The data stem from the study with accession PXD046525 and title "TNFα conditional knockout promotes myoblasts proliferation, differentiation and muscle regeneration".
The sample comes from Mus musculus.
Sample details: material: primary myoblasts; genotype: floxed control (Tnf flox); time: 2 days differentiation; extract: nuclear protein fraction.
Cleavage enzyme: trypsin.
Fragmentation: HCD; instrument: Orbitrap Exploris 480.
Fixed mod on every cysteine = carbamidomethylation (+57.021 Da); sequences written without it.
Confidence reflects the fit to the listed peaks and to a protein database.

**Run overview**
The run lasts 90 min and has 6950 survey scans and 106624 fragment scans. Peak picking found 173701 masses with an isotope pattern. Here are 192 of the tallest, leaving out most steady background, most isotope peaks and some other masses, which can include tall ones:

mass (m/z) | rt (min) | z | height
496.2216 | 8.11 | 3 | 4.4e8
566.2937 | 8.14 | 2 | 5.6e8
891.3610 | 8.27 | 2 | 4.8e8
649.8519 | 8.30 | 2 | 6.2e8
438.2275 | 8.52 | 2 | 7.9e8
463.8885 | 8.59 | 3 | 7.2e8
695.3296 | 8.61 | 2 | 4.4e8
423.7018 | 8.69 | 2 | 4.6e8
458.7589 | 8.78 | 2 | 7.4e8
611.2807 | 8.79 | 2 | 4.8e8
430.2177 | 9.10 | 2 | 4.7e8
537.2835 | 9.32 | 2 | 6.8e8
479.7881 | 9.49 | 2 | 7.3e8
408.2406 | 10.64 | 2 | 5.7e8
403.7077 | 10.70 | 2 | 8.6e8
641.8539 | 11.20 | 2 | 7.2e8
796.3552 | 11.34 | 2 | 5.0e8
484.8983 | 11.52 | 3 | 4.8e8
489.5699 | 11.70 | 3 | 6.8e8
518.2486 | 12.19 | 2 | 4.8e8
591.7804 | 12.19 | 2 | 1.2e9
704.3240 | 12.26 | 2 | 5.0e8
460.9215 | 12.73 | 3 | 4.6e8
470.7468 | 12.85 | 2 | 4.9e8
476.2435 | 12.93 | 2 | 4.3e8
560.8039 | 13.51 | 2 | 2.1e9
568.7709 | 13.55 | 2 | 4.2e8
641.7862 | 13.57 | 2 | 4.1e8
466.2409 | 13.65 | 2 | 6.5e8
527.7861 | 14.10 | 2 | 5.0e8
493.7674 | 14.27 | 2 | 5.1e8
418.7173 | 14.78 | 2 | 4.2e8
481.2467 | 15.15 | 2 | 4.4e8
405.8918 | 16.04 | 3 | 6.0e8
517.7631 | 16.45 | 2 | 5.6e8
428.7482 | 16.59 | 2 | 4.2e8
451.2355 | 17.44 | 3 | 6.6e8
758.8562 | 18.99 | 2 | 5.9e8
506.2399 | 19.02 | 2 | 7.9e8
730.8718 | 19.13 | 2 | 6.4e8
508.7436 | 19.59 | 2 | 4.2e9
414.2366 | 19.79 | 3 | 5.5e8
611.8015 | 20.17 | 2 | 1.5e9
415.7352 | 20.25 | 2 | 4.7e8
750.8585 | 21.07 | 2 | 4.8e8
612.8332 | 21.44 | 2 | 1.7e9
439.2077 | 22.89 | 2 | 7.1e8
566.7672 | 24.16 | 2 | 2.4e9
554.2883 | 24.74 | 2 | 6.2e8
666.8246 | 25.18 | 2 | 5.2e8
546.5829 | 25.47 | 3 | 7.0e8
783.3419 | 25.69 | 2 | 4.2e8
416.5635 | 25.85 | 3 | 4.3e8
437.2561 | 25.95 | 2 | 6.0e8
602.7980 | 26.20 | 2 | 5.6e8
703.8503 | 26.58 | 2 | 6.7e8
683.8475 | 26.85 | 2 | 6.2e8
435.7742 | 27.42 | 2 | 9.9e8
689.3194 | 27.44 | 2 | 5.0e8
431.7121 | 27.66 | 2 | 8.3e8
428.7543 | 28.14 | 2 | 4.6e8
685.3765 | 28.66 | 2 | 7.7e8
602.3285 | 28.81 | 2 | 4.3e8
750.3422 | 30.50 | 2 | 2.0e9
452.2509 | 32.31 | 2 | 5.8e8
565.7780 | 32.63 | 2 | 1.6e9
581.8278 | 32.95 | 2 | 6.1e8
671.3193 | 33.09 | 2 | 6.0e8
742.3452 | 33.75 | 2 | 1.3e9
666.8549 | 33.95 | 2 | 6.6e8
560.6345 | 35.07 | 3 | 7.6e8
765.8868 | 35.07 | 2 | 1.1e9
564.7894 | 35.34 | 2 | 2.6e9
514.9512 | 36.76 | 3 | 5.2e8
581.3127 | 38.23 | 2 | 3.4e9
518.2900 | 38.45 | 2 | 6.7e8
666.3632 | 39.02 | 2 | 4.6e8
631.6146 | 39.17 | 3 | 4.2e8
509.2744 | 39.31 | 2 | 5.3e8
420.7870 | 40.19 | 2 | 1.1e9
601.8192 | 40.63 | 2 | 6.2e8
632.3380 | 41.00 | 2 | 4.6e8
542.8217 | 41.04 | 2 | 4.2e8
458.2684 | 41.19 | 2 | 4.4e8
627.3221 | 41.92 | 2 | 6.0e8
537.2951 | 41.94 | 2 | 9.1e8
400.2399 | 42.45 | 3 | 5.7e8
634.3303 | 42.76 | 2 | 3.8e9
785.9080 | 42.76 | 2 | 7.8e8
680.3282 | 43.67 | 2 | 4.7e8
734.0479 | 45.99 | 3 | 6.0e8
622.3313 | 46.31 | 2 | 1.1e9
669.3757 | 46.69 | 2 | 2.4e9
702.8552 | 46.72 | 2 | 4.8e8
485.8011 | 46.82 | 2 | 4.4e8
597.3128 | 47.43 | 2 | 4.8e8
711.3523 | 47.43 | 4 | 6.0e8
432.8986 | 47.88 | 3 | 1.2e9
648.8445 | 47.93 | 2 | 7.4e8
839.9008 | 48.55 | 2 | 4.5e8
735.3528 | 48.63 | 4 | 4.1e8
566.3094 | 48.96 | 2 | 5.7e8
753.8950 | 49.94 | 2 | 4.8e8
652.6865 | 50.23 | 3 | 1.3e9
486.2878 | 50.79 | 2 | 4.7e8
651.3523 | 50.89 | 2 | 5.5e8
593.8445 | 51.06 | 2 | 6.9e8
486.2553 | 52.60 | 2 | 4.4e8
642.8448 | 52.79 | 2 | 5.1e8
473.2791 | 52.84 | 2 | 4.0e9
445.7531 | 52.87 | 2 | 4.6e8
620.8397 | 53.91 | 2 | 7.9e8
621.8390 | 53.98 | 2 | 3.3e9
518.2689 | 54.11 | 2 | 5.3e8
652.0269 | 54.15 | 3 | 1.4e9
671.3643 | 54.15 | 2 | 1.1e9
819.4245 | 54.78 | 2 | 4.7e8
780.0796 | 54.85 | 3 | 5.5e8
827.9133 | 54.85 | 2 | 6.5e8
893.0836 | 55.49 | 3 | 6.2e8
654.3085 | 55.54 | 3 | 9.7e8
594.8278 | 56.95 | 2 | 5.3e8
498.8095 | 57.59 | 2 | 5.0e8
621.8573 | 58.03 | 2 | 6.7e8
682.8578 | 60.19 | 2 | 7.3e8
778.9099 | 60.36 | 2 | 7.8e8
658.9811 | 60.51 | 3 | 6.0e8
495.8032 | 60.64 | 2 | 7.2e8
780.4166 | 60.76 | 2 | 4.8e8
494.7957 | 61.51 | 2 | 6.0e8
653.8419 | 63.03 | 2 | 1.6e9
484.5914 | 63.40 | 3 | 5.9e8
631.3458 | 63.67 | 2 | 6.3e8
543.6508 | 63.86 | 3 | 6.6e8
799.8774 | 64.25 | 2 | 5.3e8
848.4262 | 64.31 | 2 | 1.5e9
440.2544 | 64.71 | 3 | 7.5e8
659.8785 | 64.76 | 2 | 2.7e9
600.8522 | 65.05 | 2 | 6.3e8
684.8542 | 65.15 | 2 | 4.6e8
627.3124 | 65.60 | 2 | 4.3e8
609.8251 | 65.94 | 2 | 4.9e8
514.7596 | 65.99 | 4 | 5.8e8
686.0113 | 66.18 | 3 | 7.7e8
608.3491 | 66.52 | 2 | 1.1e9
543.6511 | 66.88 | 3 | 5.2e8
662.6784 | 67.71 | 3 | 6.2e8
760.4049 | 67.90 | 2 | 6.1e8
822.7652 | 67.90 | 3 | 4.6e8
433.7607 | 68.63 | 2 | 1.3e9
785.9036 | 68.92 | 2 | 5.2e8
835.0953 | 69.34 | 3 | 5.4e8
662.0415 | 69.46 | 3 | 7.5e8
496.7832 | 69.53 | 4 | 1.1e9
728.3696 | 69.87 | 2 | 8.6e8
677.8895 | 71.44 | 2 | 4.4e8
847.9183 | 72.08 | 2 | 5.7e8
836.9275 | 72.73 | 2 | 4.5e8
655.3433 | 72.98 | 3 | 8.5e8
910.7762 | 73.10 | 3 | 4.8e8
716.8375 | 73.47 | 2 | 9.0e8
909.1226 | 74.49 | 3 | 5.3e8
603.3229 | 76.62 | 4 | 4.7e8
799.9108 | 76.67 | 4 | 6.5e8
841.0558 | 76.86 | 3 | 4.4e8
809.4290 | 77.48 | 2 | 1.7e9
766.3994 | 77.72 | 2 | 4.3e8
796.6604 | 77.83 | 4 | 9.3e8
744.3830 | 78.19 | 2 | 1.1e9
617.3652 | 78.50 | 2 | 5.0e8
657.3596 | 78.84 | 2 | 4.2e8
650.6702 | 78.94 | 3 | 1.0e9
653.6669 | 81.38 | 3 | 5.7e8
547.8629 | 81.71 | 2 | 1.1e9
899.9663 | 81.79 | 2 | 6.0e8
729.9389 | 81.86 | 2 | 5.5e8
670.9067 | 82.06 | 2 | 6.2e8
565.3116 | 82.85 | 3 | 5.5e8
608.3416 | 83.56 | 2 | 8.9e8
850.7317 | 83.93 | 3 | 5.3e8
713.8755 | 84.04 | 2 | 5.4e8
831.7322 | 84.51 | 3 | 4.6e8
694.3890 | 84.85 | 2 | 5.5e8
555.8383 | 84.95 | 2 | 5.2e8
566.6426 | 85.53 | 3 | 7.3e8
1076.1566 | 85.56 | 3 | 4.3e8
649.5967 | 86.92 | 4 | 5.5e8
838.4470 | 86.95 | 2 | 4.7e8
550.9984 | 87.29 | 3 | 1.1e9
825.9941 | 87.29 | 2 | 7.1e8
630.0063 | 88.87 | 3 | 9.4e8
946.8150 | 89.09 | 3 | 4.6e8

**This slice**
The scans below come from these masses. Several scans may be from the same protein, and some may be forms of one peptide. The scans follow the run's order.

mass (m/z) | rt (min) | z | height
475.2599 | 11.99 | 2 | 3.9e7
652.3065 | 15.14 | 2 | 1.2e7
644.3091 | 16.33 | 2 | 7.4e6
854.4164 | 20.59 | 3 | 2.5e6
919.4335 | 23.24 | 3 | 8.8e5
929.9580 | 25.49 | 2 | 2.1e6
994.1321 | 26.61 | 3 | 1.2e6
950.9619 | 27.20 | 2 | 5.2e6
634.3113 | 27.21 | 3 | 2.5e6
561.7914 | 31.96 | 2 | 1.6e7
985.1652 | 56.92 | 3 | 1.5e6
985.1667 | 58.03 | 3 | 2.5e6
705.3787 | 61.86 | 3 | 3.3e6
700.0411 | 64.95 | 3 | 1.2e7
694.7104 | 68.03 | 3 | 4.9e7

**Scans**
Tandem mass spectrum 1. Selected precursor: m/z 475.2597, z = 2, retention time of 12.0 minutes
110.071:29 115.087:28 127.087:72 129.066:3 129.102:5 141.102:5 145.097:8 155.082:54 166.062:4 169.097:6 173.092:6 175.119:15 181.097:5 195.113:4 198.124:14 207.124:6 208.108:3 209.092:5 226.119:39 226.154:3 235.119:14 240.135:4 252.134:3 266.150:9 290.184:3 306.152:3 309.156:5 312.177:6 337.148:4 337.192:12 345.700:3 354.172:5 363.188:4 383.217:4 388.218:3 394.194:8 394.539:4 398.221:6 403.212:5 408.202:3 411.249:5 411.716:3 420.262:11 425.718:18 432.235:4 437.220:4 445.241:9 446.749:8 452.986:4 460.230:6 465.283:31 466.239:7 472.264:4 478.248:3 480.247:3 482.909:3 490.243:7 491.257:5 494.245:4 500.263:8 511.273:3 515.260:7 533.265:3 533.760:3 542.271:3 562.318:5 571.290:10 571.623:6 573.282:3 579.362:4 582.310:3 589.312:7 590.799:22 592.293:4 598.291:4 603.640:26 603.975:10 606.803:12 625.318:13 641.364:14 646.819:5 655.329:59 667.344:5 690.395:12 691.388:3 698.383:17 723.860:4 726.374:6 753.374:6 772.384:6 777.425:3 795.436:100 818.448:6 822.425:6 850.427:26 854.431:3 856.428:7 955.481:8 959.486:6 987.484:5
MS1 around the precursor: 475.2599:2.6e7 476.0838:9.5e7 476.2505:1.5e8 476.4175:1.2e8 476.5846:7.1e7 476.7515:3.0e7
Best match: GPPGPVGPSGK - very high, 99%
Source protein: Collagen alpha-1(III) chain (Col3a1, P08121) (or a close relative)
Ion assignments: 795.436 [y9], 127.087 [a2], 155.082 [b2], 698.383 [y8], 641.364 [y7], 445.241 [y5], 446.749 [y10^2+], 312.177 [y7-18^2+], 398.221 [y9^2+], 129.102 [y1-18], 309.156 [b4], 252.134 [b3], 388.218 [y4], 777.425 [y9-18]
Likely also present: ATAPQTQHVSPMR, charge 3, m/z 475.24; its peaks: 173.092 [b2], 175.119 [y1], 403.212 [y3], 490.243 [y4], 589.312 [y5], 726.374 [y6], 854.431 [y7], 955.481 [y8]

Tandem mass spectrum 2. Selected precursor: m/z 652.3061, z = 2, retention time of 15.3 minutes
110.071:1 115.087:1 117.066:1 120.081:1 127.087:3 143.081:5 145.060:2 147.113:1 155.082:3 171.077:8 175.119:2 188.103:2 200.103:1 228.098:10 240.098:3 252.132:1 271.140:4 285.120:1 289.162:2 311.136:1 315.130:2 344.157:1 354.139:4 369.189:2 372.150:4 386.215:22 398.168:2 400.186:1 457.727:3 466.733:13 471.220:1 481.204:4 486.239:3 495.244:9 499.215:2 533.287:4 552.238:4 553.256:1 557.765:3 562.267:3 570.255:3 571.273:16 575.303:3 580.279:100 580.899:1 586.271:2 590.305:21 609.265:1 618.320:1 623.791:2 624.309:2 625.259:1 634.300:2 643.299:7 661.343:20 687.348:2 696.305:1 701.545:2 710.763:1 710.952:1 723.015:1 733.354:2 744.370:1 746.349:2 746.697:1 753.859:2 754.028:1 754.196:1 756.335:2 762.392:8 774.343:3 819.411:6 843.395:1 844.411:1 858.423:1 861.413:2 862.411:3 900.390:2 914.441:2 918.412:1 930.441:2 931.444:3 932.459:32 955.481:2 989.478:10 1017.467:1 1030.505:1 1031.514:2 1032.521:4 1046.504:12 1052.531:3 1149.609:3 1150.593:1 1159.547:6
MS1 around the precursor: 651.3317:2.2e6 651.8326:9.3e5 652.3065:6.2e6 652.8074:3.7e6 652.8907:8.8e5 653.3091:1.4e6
Best match: GSP[Oxidation]GGP[Oxidation]GTAGFPGGR - high, 90%
Source protein: Collagen alpha-1(III) chain (Col3a1, P08121)
Ion assignments: 580.279 [y13^2+], 932.459 [y10], 386.215 [y4], 590.305 [y6], 661.343 [y7], 571.273 [y13-18^2+], 466.733 [y10^2+], 1046.504 [y12], 989.478 [y11], 228.098 [int(P[Oxidation]GG)], 495.244 [y11^2+], 171.077 [int(P[Oxidation]G)], 762.392 [y8], 643.299 [parent-18^2+], 1159.547 [y13], 819.411 [y9], 143.081 [int(P[Oxidation]G-28)], 372.150 [b5], 354.139 [b5-18], 533.287 [y5], 240.098 [b3-18], 155.082 [int(PG)], 457.727 [y10-18^2+], 127.087 [int(PG-28)], 486.239 [y11-18^2+], 175.119 [y1], 499.215 [int(P[Oxidation]GGP[Oxidation]GT)], 900.390 [b11-18], 398.168 [int(P[Oxidation]GGP[Oxidation]G)], 623.791 [y14^2+], 145.060 [b2], 914.441 [y10-18], 369.189 [y4-17], 289.162 [y3], 315.130 [b4], 117.066 [a2], 120.081 [immonium F], 285.120 [int(GGP[Oxidation]G)], 400.186 [int(P[Oxidation]GTAG)], 344.157 [a5], 625.259 [b8-18]

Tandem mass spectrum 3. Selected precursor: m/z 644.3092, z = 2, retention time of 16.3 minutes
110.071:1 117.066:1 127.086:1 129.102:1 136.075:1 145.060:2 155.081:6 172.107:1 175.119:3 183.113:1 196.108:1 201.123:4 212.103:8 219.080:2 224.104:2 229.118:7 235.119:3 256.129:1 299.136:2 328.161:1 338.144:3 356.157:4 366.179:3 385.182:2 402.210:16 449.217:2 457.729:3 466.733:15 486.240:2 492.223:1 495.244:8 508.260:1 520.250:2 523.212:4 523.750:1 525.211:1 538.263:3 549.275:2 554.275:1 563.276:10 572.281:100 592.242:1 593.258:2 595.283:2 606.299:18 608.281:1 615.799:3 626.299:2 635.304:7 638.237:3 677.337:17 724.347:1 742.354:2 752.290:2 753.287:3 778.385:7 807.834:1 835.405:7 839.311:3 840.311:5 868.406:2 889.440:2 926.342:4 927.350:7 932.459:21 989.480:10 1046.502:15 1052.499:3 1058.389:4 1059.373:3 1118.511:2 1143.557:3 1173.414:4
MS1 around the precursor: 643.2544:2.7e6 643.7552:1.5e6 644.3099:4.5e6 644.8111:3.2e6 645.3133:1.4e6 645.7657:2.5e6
Compared with scan 2, the neutral mass is about 15.99 Da lighter. Recurring here: scan 2's b2, y1, y10, y10^2+, y11, y11^2+ and y12. Moved by the same mass, divided by the ion's charge: that scan's b4 to 299.136, b5 to 356.157, y13 to 1143.557, y13^2+ to 572.281, y14^2+ to 615.799.
Best match: GSPGGPGTAGFP[Oxidation]GGR - moderate, 75%
Source protein: Collagen alpha-1(III) chain (Col3a1, P08121), if the peptide is right
Ion assignments: 572.281 [y13^2+], 932.459 [y10], 606.299 [y6], 677.337 [y7], 402.210 [y4], 1046.502 [y12], 466.733 [y10^2+], 563.276 [y13-18^2+], 989.480 [y11], 212.103 [int(PGG)], 495.244 [y11^2+], 778.385 [y8], 835.405 [y9], 635.304 [parent-18^2+], 155.081 [int(PG)], 356.157 [b5], 175.119 [y1], 615.799 [y14^2+], 457.729 [y10-18^2+], 1143.557 [y13], 366.179 [int(PGGPG)], 338.144 [b5-18], 549.275 [y5], 486.240 [y11-18^2+], 224.104 [b3-18], 299.136 [b4], 385.182 [y4-17], 145.060 [b2], 127.086 [int(PG-28)], 328.161 [a5], 523.750 [y12^2+], 492.223 [b7-18], 117.066 [a2], 256.129 [int(PGT)]

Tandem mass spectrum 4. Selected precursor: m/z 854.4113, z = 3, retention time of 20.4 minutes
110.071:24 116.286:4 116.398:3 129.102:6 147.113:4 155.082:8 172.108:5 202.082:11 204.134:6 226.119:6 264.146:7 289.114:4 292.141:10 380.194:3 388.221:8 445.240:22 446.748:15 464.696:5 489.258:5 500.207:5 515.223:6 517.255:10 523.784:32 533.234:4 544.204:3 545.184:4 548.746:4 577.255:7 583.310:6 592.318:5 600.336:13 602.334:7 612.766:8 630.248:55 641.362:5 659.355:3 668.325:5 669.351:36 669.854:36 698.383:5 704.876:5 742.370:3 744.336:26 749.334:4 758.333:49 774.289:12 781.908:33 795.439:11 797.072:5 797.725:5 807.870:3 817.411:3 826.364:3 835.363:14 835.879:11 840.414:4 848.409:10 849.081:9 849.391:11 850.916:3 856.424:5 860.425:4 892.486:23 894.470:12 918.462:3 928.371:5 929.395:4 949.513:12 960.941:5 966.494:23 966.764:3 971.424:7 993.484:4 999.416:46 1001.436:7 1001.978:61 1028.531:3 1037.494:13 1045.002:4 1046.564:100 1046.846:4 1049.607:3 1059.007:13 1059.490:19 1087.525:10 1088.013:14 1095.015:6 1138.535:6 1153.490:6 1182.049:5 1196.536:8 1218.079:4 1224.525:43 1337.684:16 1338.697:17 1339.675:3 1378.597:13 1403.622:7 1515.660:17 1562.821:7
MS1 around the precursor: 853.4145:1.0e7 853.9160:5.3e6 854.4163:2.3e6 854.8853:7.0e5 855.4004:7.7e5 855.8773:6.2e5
Compared with scan 1, the neutral mass is about 1611.71 Da heavier. Recurring here: that scan's y4, y5, y7, y8, y9 and y10^2+.
Best match: GDRGEN[Deamidated]GSPGAPGAPGHPGPPGPVGPSGK - high, 90%
Source protein: Collagen alpha-1(III) chain (Col3a1, P08121)
Ion assignments: 1046.564 [y12], 630.248 [b6], 758.333 [b17^2+], 999.416 [b11], 1224.525 [b14], 669.854 [y15^2+ iso1], 669.351 [y15^2+], 781.908 [y18^2+], 523.784 [y12^2+], 110.071 [immonium H], 966.494 [y23^2+], 892.486 [y10], 445.240 [y5], 1515.660 [b17], 1338.697 [y15 iso1], 1337.684 [y15], 446.748 [y10^2+], 835.363 [b19^2+], 1378.597 [b16], 1059.007 [b24^2+], 894.470 [y21^2+], 774.289 [b8], 949.513 [y11], 795.439 [y9], 1087.525 [b25^2+], 292.141 [int(PGH)], 848.409 [parent-18^3+], 517.255 [int(PGAPGH)], 612.766 [b14^2+], 1196.536 [a14], 388.221 [y4], 155.082 [int(PG)], 264.146 [y6-17^2+], 1562.821 [y18], 971.424 [a11], 577.255 [b13^2+], 129.102 [y1-18], 515.223 [b5], 226.119 [int(PGA)], 204.134 [y2], 1153.490 [b13], 583.310 [y13-18^2+], 592.318 [y13^2+], 960.941 [b22^2+], 500.207 [b11^2+], 928.371 [b10], 698.383 [y8], 464.696 [b10^2+], 704.876 [y16^2+], 641.362 [y7], 147.113 [y1], 548.746 [b12^2+], 749.334 [b17-18^2+], 817.411 [y19^2+], 380.194 [int(PGAPG)], 826.364 [b19-18^2+]

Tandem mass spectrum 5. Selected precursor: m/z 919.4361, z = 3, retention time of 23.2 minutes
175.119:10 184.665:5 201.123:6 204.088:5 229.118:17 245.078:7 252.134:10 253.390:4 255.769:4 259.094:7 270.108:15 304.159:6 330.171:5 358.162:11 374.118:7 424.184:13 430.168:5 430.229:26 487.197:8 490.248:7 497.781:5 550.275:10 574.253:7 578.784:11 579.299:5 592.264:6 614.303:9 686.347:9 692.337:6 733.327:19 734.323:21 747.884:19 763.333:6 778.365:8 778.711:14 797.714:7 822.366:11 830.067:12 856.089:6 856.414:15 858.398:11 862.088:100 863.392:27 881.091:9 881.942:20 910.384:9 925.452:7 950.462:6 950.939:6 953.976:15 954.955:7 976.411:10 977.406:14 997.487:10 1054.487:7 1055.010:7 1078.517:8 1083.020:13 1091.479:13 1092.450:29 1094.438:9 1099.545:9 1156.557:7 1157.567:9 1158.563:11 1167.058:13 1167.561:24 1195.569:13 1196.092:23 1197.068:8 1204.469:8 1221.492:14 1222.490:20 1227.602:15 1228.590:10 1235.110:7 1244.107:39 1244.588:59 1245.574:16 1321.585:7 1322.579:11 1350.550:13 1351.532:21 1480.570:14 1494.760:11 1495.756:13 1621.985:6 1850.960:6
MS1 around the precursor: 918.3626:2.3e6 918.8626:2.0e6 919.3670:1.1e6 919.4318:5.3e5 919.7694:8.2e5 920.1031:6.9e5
Best match: DGPPGPAGNSGSPGNPGIAGP[Oxidation]KGDAGQPGEK - moderate, 75%
Source protein: Collagen alpha-1(III) chain (Col3a1, P08121), if the peptide is right
Ion assignments: 862.088 [y29^3+], 1244.107 [y28^2+], 430.229 [y4], 1167.561 [y26^2+ iso1], 881.942 [y19^2+], 747.884 [y16^2+], 270.108 [b3], 953.976 [y21^2+], 1227.602 [y13], 977.406 [b12-17], 1167.058 [y26^2+], 1091.479 [b13], 1495.756 [y16 iso1], 1083.020 [y24^2+], 424.184 [b5], 1195.569 [y27^2+], 858.398 [y9], 578.784 [y12^2+], 1158.563 [y26-17^2+], 1494.760 [y16], 976.411 [b12-18], 550.275 [y11^2+], 252.134 [int(GPP)], 997.487 [y22^2+], 881.091 [y30^3+], 1157.567 [y12 iso1], 686.347 [y7], 1099.545 [y11], 614.303 [y13^2+], 1156.557 [y12], 925.452 [y20^2+], 1235.110 [y28-18^2+], 763.333 [b9]

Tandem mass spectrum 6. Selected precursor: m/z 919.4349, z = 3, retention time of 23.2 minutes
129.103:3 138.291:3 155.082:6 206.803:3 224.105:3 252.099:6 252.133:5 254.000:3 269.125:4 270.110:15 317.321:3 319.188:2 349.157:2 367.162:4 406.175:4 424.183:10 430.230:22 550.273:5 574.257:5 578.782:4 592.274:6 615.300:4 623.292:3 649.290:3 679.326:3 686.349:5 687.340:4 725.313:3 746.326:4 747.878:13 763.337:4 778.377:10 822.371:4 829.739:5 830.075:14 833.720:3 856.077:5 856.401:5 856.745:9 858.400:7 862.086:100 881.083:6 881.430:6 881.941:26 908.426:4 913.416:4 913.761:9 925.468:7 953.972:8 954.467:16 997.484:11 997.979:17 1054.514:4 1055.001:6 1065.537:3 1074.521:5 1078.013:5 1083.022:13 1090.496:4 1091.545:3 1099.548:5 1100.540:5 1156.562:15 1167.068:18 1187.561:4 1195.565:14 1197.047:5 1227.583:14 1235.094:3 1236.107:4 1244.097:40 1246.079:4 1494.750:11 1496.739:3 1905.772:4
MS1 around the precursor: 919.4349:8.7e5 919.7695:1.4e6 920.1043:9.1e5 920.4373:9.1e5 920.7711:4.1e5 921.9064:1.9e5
Best match: DGPPGPAGNSGSPGNPGIAGP[Oxidation]KGDAGQPGEK - moderate, 75%
Source protein: Collagen alpha-1(III) chain (Col3a1, P08121), if the peptide is right
Ion assignments: 862.086 [y29^3+], 1244.097 [y28^2+], 881.941 [y19^2+], 430.230 [y4], 1167.068 [y26^2+], 997.979 [y22^2+ iso1], 954.467 [y21^2+ iso1], 270.110 [b3], 1156.562 [y12], 1195.565 [y27^2+], 830.075 [y28^3+ iso1], 1227.583 [y13], 747.878 [y16^2+], 1083.022 [y24^2+], 997.484 [y22^2+], 1494.750 [y16], 424.183 [b5], 913.761 [parent-17^3+], 953.972 [y21^2+], 858.400 [y9], 925.468 [y20^2+], 592.274 [b7], 252.099 [b3-18], 155.082 [int(GP)], 686.349 [y7], 829.739 [y28^3+], 1099.548 [y11], 1074.521 [y24-17^2+], 550.273 [y11^2+], 574.257 [b7-18], 252.133 [int(GPP)], 763.337 [b9], 269.125 [int(PGN)], 367.162 [b4], 615.300 [y6], 1054.514 [y23^2+], 913.416 [parent-18^3+], 578.782 [y12^2+], 406.175 [b5-18], 1235.094 [y28-18^2+], 129.103 [y1-18], 649.290 [b8], 349.157 [b4-18]

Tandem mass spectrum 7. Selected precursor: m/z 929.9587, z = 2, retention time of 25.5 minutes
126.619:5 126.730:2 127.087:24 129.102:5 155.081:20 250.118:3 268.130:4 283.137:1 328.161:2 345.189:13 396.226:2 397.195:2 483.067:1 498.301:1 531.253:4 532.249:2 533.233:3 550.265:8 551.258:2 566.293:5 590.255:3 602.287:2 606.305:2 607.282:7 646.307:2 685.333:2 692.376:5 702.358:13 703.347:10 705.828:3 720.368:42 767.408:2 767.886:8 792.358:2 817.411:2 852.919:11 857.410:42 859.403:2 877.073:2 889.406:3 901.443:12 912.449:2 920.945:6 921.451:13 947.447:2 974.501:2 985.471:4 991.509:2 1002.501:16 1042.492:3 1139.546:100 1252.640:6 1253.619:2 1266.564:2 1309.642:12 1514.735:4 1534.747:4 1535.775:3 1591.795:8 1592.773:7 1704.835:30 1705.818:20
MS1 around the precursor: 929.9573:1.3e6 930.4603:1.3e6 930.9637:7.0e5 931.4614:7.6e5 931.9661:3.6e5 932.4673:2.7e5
Best match: GPP[Oxidation]GPQGLPGQPGTAGEP[Oxidation]GR - moderate, 75%
Source protein: Collagen alpha-1(III) chain (Col3a1, P08121), if the peptide is right
Ion assignments: 1139.546 [y12], 720.368 [b8], 857.410 [y9], 1704.835 [y18], 127.087 [a2], 155.081 [b2], 1002.501 [b11], 921.451 [parent-17^2+], 702.358 [b8-18], 345.189 [y3], 1309.642 [y14], 901.443 [y19^2+], 852.919 [y18^2+], 703.347 [y7], 767.886 [y16^2+], 1591.795 [y17], 550.265 [b6], 607.282 [b7], 920.945 [parent-18^2+], 1252.640 [y13], 692.376 [a8], 566.293 [int(P[Oxidation]GPQGL)], 1514.735 [b17], 531.253 [y5], 985.471 [y10], 1534.747 [y16], 268.130 [b3], 590.255 [b7-17], 533.233 [b6-17], 1042.492 [y11], 250.118 [b3-18], 602.287 [y6], 817.411 [b9], 974.501 [a11], 685.333 [y7-18], 328.161 [y3-17], 532.249 [b6-18], 396.226 [int(PQGL)]

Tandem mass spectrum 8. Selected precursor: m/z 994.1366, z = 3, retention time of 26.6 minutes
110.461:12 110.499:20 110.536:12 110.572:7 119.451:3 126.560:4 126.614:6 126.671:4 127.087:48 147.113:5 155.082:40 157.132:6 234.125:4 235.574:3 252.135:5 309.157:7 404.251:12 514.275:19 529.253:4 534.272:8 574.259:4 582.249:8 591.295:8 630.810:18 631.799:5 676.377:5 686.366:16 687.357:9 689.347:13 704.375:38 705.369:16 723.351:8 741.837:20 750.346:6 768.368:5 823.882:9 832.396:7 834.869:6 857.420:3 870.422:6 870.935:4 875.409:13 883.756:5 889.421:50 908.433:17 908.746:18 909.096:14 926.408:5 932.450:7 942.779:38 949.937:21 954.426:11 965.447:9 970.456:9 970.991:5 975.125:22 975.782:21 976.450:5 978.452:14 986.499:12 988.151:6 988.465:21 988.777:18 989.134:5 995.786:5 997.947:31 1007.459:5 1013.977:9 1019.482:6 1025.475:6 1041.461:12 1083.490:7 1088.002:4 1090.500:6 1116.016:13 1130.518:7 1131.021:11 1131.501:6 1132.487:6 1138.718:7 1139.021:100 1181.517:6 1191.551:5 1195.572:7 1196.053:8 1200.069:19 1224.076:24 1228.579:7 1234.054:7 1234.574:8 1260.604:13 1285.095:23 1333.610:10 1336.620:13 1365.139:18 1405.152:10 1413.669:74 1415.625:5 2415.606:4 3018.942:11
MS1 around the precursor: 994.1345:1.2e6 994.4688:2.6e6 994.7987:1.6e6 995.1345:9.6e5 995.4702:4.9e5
Best match: GPPGPQGLPGQPGTAGEP[Oxidation]GRDGNPGSDGQPGR - very low, 35%
Source protein: Collagen alpha-1(III) chain (Col3a1, P08121), if the peptide is right
Ion assignments: 1139.021 [y24^2+], 1413.669 [y30^2+], 127.087 [a2], 155.082 [b2], 942.779 [y30^3+], 704.375 [b8], 997.947 [y21^2+], 1224.076 [y26^2+], 975.125 [y31^3+], 988.465 [parent-17^3+], 741.837 [y15^2+], 514.275 [y5], 1365.139 [y29^2+], 686.366 [b8-18], 1336.620 [y28^2+], 1041.461 [y11], 986.499 [b11], 1131.021 [y24-17^2+ iso1], 1405.152 [y30-17^2+], 687.357 [b8-17], 970.456 [b21^2+], 591.295 [b7], 534.272 [b6], 1234.054 [b27^2+], 1195.572 [y25^2+], 1130.518 [y24-17^2+], 309.157 [b4], 870.422 [y9], 1090.500 [y23^2+], 834.869 [y17^2+], 676.377 [a8], 252.135 [b3], 234.125 [b3-18], 574.259 [b7-17]

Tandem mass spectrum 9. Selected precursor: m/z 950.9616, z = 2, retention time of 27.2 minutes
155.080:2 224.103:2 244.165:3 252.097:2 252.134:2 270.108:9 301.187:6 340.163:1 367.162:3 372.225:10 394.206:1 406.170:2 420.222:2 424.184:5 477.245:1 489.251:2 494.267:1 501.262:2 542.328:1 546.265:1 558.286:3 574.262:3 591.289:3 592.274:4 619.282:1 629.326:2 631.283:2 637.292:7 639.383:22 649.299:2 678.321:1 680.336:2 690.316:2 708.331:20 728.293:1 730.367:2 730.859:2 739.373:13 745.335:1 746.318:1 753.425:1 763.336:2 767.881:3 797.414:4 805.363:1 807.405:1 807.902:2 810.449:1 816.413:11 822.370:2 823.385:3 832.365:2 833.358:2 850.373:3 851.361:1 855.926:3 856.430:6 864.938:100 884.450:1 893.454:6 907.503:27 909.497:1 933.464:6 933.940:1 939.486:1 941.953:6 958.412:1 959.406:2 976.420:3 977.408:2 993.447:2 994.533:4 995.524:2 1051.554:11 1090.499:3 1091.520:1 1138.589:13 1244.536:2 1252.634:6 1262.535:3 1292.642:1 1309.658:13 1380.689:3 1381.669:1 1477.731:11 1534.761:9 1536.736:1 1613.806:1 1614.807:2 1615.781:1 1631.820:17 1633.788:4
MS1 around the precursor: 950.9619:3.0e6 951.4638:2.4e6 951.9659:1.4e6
Best match: DGPPGPAGNSGSPGNPGIAGPK - very high, 99%
Source protein: Collagen alpha-1(III) chain (Col3a1, P08121)
Ion assignments: 864.938 [y20^2+], 907.503 [y10], 639.383 [y7], 1631.820 [y19], 1309.658 [y15], 739.373 [y17^2+], 1138.589 [y13], 816.413 [y19^2+], 1051.554 [y12], 1477.731 [y17], 372.225 [y4], 1534.761 [y18], 270.108 [b3], 301.187 [y3], 1252.634 [y14], 941.953 [parent-18^2+], 893.454 [y21^2+], 856.430 [y20-17^2+], 424.184 [b5], 994.533 [y11], 592.274 [b7], 855.926 [y20-18^2+], 1262.535 [b15], 767.881 [y18^2+], 244.165 [y2], 976.420 [b12-18], 367.162 [b4], 850.373 [b10], 1380.689 [y16], 574.262 [b7-18], 763.336 [b9], 631.283 [b8-18], 977.408 [b12-17], 252.134 [int(GPP)], 252.097 [b3-18], 822.370 [a10], 1614.807 [y19-17], 420.222 [int(PPGPA)], 649.299 [b8], 155.080 [int(GP)], 832.365 [b10-18], 489.251 [y11-17^2+], 1244.536 [b15-18], 406.170 [b5-18], 730.859 [y17-17^2+], 807.902 [y19-17^2+], 730.367 [y17-18^2+], 746.318 [b9-17], 1613.806 [y19-18], 745.335 [b9-18], 340.163 [int(PAGN)], 542.328 [y6], 810.449 [y9], 753.425 [y8], 477.245 [int(PPGPAG)], 884.450 [y21-18^2+], 807.405 [y19-18^2+]

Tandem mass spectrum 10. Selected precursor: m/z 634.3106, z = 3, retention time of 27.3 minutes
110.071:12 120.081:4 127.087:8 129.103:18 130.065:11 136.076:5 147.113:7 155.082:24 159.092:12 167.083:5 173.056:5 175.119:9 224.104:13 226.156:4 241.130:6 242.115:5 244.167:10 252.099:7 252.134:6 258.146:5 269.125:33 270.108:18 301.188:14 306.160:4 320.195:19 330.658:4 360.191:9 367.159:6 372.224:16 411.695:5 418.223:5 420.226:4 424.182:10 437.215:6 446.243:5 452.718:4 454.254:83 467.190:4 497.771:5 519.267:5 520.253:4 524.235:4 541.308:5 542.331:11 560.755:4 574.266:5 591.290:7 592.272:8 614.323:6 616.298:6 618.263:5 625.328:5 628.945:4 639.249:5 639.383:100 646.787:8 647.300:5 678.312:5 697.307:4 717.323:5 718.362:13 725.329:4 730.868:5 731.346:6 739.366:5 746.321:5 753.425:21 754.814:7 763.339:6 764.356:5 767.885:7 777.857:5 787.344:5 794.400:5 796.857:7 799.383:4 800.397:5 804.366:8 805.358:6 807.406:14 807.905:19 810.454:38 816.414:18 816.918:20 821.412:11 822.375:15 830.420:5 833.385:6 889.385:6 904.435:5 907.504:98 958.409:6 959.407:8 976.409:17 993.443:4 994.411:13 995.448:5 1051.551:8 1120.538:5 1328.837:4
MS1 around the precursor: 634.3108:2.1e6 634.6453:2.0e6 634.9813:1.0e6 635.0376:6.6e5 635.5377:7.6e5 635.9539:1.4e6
The same neutral mass as scan 9, in a different charge state and at about the same time. The peaks in common include scan 9's y7, y8, y9, y10, y12, y17^2+, y18^2+ and y19^2+.
Best match: DGPPGPAGNSGSPGNPGIAGPK - very high, 99%
Source protein: Collagen alpha-1(III) chain (Col3a1, P08121)
Ion assignments: 639.383 [y7], 907.504 [y10], 454.254 [y10^2+], 810.454 [y9], 269.125 [int(PGN)], 155.082 [int(GP)], 753.425 [y8], 816.918 [y19^2+ iso1], 807.905 [y19-17^2+], 320.195 [y7^2+], 129.103 [y1-18], 270.108 [b3], 816.414 [y19^2+], 976.409 [b12-18], 372.224 [y4], 301.188 [y3], 807.406 [y19-18^2+], 994.411 [b12], 542.331 [y6], 244.167 [y2], 424.182 [b5], 127.087 [int(GP-28)], 1051.551 [y12], 592.272 [b7], 147.113 [y1], 252.099 [b3-18], 767.885 [y18^2+], 763.339 [b9], 252.134 [int(GPP)], 367.159 [b4], 889.385 [b11-18], 173.056 [b2], 739.366 [y17^2+], 746.321 [b9-17], 574.266 [b7-18], 497.771 [y11^2+], 730.868 [y17-17^2+], 242.115 [a3], 226.156 [y2-18], 420.226 [int(PPGPA)]

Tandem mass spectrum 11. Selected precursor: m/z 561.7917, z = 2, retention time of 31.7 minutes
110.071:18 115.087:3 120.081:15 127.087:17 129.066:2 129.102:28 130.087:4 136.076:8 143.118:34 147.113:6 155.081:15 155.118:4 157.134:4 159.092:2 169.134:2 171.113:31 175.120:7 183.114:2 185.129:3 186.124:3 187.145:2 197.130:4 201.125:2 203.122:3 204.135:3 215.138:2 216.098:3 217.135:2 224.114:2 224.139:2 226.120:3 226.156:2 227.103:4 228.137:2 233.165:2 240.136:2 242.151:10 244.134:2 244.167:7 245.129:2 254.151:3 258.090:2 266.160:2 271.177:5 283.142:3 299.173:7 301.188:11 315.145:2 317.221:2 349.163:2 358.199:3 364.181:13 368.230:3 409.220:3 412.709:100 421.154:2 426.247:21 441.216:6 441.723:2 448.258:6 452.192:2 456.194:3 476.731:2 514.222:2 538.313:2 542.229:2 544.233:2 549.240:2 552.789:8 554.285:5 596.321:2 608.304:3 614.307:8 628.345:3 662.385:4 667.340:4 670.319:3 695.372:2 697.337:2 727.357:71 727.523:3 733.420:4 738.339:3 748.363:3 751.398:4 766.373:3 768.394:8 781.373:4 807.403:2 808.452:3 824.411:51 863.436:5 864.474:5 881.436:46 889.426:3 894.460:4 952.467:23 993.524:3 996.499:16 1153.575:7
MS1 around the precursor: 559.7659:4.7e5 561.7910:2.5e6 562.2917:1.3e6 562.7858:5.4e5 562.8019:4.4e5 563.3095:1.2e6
Best match: GLAGPPGM[Oxidation]PGPR - high, 90%; alternatively GLAGPP[Oxidation]GMPGPR - very low, 10%
The site of the modification is ambiguous.
Source protein: Collagen alpha-1(III) chain (Col3a1, P08121)
Ion assignments for the first candidate: 412.709 [y8^2+], 727.357 [y7], 824.411 [y8], 881.436 [y9], 143.118 [a2], 171.113 [b2], 952.467 [y10], 426.247 [y4], 127.087 [int(GP-28)], 155.081 [int(GP)], 364.181 [y7^2+], 242.151 [b3], 552.789 [parent-18^2+], 175.120 [y1], 299.173 [b4], 441.216 [y9^2+], 271.177 [a4], 157.134 [int(LA-28)], 185.129 [int(LA)], 456.194 [int(PGM[Oxidation]PG)], 226.120 [int(AGP)], 409.220 [y4-17], 697.337 [b8], 224.139 [b3-18], 476.731 [y10^2+], 129.066 [int(AG)]

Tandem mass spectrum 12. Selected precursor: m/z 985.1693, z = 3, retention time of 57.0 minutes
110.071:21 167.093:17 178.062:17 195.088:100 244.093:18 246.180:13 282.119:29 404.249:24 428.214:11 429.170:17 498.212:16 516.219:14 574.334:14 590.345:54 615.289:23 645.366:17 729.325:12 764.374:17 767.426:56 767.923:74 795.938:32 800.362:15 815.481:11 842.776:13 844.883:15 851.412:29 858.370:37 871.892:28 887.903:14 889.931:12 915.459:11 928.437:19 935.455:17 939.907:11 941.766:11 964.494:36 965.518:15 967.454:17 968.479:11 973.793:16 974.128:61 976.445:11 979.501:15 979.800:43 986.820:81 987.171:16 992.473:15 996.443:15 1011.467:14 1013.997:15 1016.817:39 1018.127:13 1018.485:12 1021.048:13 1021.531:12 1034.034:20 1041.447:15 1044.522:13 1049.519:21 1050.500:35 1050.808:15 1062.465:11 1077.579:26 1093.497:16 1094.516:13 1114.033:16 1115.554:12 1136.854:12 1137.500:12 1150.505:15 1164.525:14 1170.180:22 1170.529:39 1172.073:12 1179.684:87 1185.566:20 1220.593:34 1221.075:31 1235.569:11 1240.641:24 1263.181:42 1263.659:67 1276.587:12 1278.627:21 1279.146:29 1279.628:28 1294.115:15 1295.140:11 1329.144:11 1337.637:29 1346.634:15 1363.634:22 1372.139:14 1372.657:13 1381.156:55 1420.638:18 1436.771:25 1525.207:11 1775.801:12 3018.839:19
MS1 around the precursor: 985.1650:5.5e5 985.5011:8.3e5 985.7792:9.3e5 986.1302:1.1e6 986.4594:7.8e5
Best match: GDAGQP[Oxidation]GEKGPPGAQGPP[Oxidation]GSPGPLGIAGLTGAR - very low, 25%; alternatively GDAGQPGEKGPP[Oxidation]GAQGPP[Oxidation]GSPGPLGIAGLTGAR - very low, 10%
The site of the modification is ambiguous.
Source protein: Collagen alpha-1(III) chain (Col3a1, P08121), if the peptide is right
Ion assignments for the first candidate: 1179.684 [y13], 767.923 [y17^2+ iso1], 767.426 [y17^2+], 1381.156 [b32-18^2+], 590.345 [y13^2+], 1263.181 [y28^2+], 795.938 [y18^2+], 1436.771 [y16], 1363.634 [b15], 1420.638 [b16], 244.093 [b3], 645.366 [y7], 429.170 [b5], 979.501 [parent-17^3+], 1164.525 [b13], 574.334 [y6], 887.903 [b20^2+], 1021.048 [y23^2+], 815.481 [y9], 428.214 [int(P[Oxidation]GEK)], 1235.569 [b14]

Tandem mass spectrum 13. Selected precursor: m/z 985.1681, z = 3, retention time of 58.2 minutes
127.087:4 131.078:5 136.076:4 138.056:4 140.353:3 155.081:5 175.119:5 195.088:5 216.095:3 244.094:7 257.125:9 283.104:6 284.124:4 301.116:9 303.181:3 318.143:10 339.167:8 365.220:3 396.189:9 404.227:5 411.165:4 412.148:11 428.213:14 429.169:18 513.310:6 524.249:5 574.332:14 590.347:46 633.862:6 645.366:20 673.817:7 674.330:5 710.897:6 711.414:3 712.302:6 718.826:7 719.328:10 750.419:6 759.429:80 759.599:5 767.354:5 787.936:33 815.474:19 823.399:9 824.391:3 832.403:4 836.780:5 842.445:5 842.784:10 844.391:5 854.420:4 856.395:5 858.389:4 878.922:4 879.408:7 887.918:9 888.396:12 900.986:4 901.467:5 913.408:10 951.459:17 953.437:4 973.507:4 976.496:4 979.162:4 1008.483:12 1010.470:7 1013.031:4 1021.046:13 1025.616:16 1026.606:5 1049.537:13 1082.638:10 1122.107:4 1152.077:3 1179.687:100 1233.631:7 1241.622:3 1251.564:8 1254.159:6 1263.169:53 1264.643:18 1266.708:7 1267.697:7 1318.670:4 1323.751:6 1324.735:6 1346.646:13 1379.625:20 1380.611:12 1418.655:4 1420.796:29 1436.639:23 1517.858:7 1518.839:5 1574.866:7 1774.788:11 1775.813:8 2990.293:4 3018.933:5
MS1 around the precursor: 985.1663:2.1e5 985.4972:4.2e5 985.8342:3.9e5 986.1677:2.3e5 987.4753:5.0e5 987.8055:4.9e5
Best match: GDAGQP[Oxidation]GEKGPP[Oxidation]GAQGPPGSPGPLGIAGLTGAR - moderate, 70%
Source protein: Collagen alpha-1(III) chain (Col3a1, P08121), if the peptide is right
Ion assignments: 1179.687 [y13], 759.429 [y17^2+], 1263.169 [y28^2+], 590.347 [y13^2+], 787.936 [y18^2+], 1420.796 [y16], 1436.639 [b16], 1379.625 [b15], 645.366 [y7], 815.474 [y9], 429.169 [b5], 1025.616 [y11], 428.213 [int(P[Oxidation]GEK)], 574.332 [y6], 1021.046 [y23^2+], 412.148 [b5-17], 1774.788 [b20], 913.408 [b10], 1082.638 [y12], 719.328 [b16^2+ iso1], 257.125 [int(AGQ)], 396.189 [int(PGSPG)], 301.116 [b4], 887.918 [b20^2+], 1251.564 [b14], 339.167 [int(PP[Oxidation]GA)], 718.826 [b16^2+], 1574.866 [y18], 1517.858 [y17], 1266.708 [y14], 244.094 [b3], 1010.470 [b11], 1254.159 [y28-18^2+], 513.310 [y11^2+], 283.104 [b4-18], 1323.751 [y15], 710.897 [y16^2+], 633.862 [y14^2+], 750.419 [y17-18^2+], 404.227 [y4], 175.119 [y1], 767.354 [b17^2+], 844.391 [b19^2+], 155.081 [int(GP)], 524.249 [int(PP[Oxidation]GAQG)], 856.395 [b9], 127.087 [int(GP-28)], 979.162 [parent-18^3+], 411.165 [b5-18], 1418.655 [b16-18], 1318.670 [y29-17^2+], 365.220 [int(PGPL)], 303.181 [y3], 216.095 [a3]

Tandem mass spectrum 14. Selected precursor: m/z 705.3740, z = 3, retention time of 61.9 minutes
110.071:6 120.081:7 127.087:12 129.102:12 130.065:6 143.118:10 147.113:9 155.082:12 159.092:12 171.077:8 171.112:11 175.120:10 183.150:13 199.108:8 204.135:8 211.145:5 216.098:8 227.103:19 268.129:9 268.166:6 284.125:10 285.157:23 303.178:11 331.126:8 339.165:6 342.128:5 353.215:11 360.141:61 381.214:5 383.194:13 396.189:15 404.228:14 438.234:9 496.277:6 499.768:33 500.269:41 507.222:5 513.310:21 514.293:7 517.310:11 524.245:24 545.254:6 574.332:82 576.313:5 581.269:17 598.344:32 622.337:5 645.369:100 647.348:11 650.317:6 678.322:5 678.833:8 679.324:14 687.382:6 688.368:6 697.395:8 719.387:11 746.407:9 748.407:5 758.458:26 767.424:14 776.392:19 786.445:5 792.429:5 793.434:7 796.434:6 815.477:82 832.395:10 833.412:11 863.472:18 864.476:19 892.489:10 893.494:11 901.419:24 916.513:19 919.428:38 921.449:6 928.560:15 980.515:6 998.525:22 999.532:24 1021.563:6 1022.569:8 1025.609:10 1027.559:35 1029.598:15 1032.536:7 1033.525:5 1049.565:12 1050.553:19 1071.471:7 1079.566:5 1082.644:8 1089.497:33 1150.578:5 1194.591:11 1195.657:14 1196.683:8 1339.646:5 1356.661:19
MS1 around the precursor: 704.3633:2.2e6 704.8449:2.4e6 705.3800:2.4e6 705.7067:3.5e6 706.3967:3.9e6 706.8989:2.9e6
Best match: GPP[Oxidation]GAQGPPGSP[Oxidation]GPLGIAGLTGAR - high, 85%
Source protein: Collagen alpha-1(III) chain (Col3a1, P08121)
Ion assignments: 645.369 [y7], 574.332 [y6], 815.477 [y9], 919.428 [b11], 1089.497 [b13], 598.344 [y13^2+], 758.458 [y8], 524.245 [b6], 901.419 [b11-18], 513.310 [y11^2+], 1356.661 [b16], 581.269 [b7], 928.560 [y10], 396.189 [b5], 404.228 [y4], 767.424 [y17^2+], 183.150 [int(PL-28)], 155.082 [b2], 127.087 [a2], 171.112 [int(LG)], 517.310 [y5], 303.178 [y3], 175.120 [y1], 832.395 [b10], 1025.609 [y11], 143.118 [int(LG-28)], 268.129 [b3], 438.234 [int(P[Oxidation]GPLG)], 171.077 [int(P[Oxidation]G)], 1082.644 [y12], 980.515 [y22^2+], 339.165 [int(PP[Oxidation]GA)], 268.166 [int(GPL)], 381.214 [int(P[Oxidation]GPL)], 507.222 [b6-17], 678.322 [b8], 211.145 [int(PL)]

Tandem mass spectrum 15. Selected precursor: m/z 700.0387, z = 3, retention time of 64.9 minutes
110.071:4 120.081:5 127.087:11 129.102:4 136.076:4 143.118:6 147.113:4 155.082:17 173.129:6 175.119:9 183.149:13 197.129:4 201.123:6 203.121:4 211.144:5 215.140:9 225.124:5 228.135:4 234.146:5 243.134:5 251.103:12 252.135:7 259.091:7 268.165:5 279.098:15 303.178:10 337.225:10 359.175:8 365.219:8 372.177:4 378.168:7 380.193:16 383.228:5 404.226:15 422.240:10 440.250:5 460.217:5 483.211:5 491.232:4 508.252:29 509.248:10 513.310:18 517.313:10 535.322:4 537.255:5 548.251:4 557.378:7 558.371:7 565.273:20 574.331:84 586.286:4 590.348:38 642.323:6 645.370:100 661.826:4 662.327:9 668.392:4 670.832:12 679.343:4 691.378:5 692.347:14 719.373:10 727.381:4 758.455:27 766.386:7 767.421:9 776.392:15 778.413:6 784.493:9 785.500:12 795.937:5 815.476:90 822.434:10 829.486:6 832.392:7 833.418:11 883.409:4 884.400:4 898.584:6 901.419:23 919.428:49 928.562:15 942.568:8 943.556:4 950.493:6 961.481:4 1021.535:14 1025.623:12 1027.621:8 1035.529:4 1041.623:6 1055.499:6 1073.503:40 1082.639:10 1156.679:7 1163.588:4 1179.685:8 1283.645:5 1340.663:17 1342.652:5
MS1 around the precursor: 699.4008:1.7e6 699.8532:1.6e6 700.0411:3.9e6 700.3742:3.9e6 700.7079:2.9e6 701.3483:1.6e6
Relative to scan 14, the neutral mass is about 16.01 Da lighter. The peaks in common include that scan's y6, y7, y8, y9, y10, y11^2+, y12 and y17^2+. Shifted by that mass: that scan's b5 to 380.193, b7 to 565.273, b8 to 662.327, b13 to 1073.503, b16 to 1340.663.
Best match: GPPGAQGPP[Oxidation]GSPGPLGIAGLTGAR - moderate, 65%; alternatively PGPGAQGPP[Oxidation]GSPGPLGIAGLTGAR - very low, 10%
The order of two neighbouring residues is in doubt.
Source protein: Collagen alpha-1(III) chain (Col3a1, P08121), if the peptide is right
Ion assignments for the first candidate: 645.370 [y7], 815.476 [y9], 574.331 [y6], 919.428 [b11], 1073.503 [b13], 590.348 [y13^2+], 508.252 [b6], 758.455 [y8], 901.419 [b11-18], 565.273 [b7], 513.310 [y11^2+], 1340.663 [b16], 155.082 [b2], 380.193 [b5], 928.562 [y10], 404.226 [y4], 183.149 [int(PL-28)], 127.087 [a2], 422.240 [int(PGPLG)], 303.178 [y3], 1082.639 [y12], 517.313 [y5], 767.421 [y17^2+], 662.327 [b8], 215.140 [int(LT)], 175.119 [y1], 365.219 [int(PGPL)], 1179.685 [y13], 832.392 [b10], 252.135 [b3], 1055.499 [b13-18], 268.165 [int(GPL)], 795.937 [y18^2+], 1283.645 [b15], 211.144 [int(PL)], 548.251 [b7-17], 535.322 [int(PGPLGI)], 197.129 [int(LT-18)]

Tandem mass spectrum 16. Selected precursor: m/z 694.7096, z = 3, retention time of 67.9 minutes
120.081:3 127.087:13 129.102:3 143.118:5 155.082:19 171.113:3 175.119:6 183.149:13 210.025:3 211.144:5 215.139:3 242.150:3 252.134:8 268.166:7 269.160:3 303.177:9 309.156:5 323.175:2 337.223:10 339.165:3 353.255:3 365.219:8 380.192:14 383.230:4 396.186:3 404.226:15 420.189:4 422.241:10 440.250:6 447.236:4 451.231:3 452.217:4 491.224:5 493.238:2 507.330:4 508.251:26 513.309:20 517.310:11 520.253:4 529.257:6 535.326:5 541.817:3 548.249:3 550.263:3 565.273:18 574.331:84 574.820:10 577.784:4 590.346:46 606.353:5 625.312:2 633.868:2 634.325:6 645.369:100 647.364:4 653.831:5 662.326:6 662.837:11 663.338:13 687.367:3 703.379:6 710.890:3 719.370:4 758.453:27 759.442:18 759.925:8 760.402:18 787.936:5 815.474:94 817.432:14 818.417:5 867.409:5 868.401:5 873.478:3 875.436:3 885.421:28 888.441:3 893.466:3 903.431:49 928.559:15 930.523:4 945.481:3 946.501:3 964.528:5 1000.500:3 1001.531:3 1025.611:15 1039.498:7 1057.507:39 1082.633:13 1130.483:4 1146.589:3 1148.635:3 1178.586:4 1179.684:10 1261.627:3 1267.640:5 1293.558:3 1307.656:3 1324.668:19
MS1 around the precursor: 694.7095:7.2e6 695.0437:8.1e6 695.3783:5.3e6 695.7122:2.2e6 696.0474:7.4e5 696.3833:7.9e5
Relative to scan 14, this peptide measures about 31.99 Da lighter. Shared peaks include scan 14's y6, y7, y8, y9, y10, y11, y11^2+ and y12. Shifted by that mass, divided by the ion's charge: scan 14's b13 to 1057.507, b16 to 1324.668, y22^2+ to 964.528.
Best match: GPPGAQGPPGSPGPLGIAGLTGAR - high, 90%; alternatively PGPGAQGPPGSPGPLGIAGLTGAR - very low, 10%
The order of two neighbouring residues is in doubt.
Source protein: Collagen alpha-1(III) chain (Col3a1, P08121)
Ion assignments for the first candidate: 645.369 [y7], 815.474 [y9], 574.331 [y6], 903.431 [b11], 590.346 [y13^2+], 1057.507 [b13], 885.421 [b11-18], 758.453 [y8], 508.251 [b6], 513.309 [y11^2+], 155.082 [b2], 1324.668 [b16], 565.273 [b7], 404.226 [y4], 928.559 [y10], 1025.611 [y11], 380.192 [b5], 1082.633 [y12], 127.087 [a2], 183.149 [int(PL-28)], 517.310 [y5], 1179.684 [y13], 422.241 [int(PGPLG)], 303.177 [y3], 252.134 [b3], 365.219 [int(PGPL)], 268.166 [int(GPL)], 1039.498 [b13-18], 175.119 [y1], 662.326 [b8], 143.118 [int(LG-28)], 535.326 [int(PGPLGI)], 211.144 [int(PL)], 1267.640 [b15], 787.936 [y18^2+], 309.156 [b4], 491.224 [b6-17], 964.528 [y22^2+], 171.113 [int(LG)], 396.186 [int(PGSPG)], 339.165 [int(PPGS)], 548.249 [b7-17], 215.139 [int(LT)], 541.817 [y12^2+], 875.436 [a11], 242.150 [int(GIA)], 451.231 [int(PPGAQ)], 633.868 [y14^2+], 493.238 [int(PPGSPG)]

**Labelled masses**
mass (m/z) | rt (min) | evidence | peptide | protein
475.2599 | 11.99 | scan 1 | GPPGPVGPSGK | Col3a1 (or a close relative)
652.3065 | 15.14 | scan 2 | GSP[Oxidation]GGP[Oxidation]GTAGFPGGR | Col3a1
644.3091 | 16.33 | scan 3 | GSPGGPGTAGFP[Oxidation]GGR (uncertain) | Col3a1, if the peptide is right
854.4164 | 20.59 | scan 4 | GDRGEN[Deamidated]GSPGAPGAPGHPGPPGPVGPSGK | Col3a1
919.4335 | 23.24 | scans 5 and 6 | DGPPGPAGNSGSPGNPGIAGP[Oxidation]KGDAGQPGEK (uncertain) | Col3a1, if the peptide is right
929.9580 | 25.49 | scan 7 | GPP[Oxidation]GPQGLPGQPGTAGEP[Oxidation]GR (uncertain) | Col3a1, if the peptide is right
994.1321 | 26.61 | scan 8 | GPPGPQGLPGQPGTAGEP[Oxidation]GRDGNPGSDGQPGR (only a guess) | Col3a1, if the peptide is right
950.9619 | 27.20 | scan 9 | DGPPGPAGNSGSPGNPGIAGPK | Col3a1
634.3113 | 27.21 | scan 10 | DGPPGPAGNSGSPGNPGIAGPK | Col3a1
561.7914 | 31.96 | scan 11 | GLAGPPGM[Oxidation]PGPR (site uncertain) | Col3a1
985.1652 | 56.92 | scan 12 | GDAGQP[Oxidation]GEKGPPGAQGPP[Oxidation]GSPGPLGIAGLTGAR (only a guess) | Col3a1, if the peptide is right
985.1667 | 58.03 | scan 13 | GDAGQP[Oxidation]GEKGPP[Oxidation]GAQGPPGSPGPLGIAGLTGAR (uncertain) | Col3a1, if the peptide is right
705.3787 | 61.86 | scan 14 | GPP[Oxidation]GAQGPPGSP[Oxidation]GPLGIAGLTGAR | Col3a1
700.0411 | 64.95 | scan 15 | GPPGAQGPP[Oxidation]GSPGPLGIAGLTGAR (uncertain) | Col3a1, if the peptide is right
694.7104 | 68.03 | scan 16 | GPPGAQGPPGSPGPLGIAGLTGAR | Col3a1

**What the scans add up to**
- Scans 1, 2, 4, 9, 10, 11, 14 and 16: 6 peptides of Collagen alpha-1(III) chain (Col3a1, P08121). These scans cover residues 863-877, 901-922, 932-967 and 1031-1059 of its 1464 residues. 1 of the peptides could also come from a close relative. Scans 3, 5, 6, 7, 8, 12, 13 and 15 may belong here too.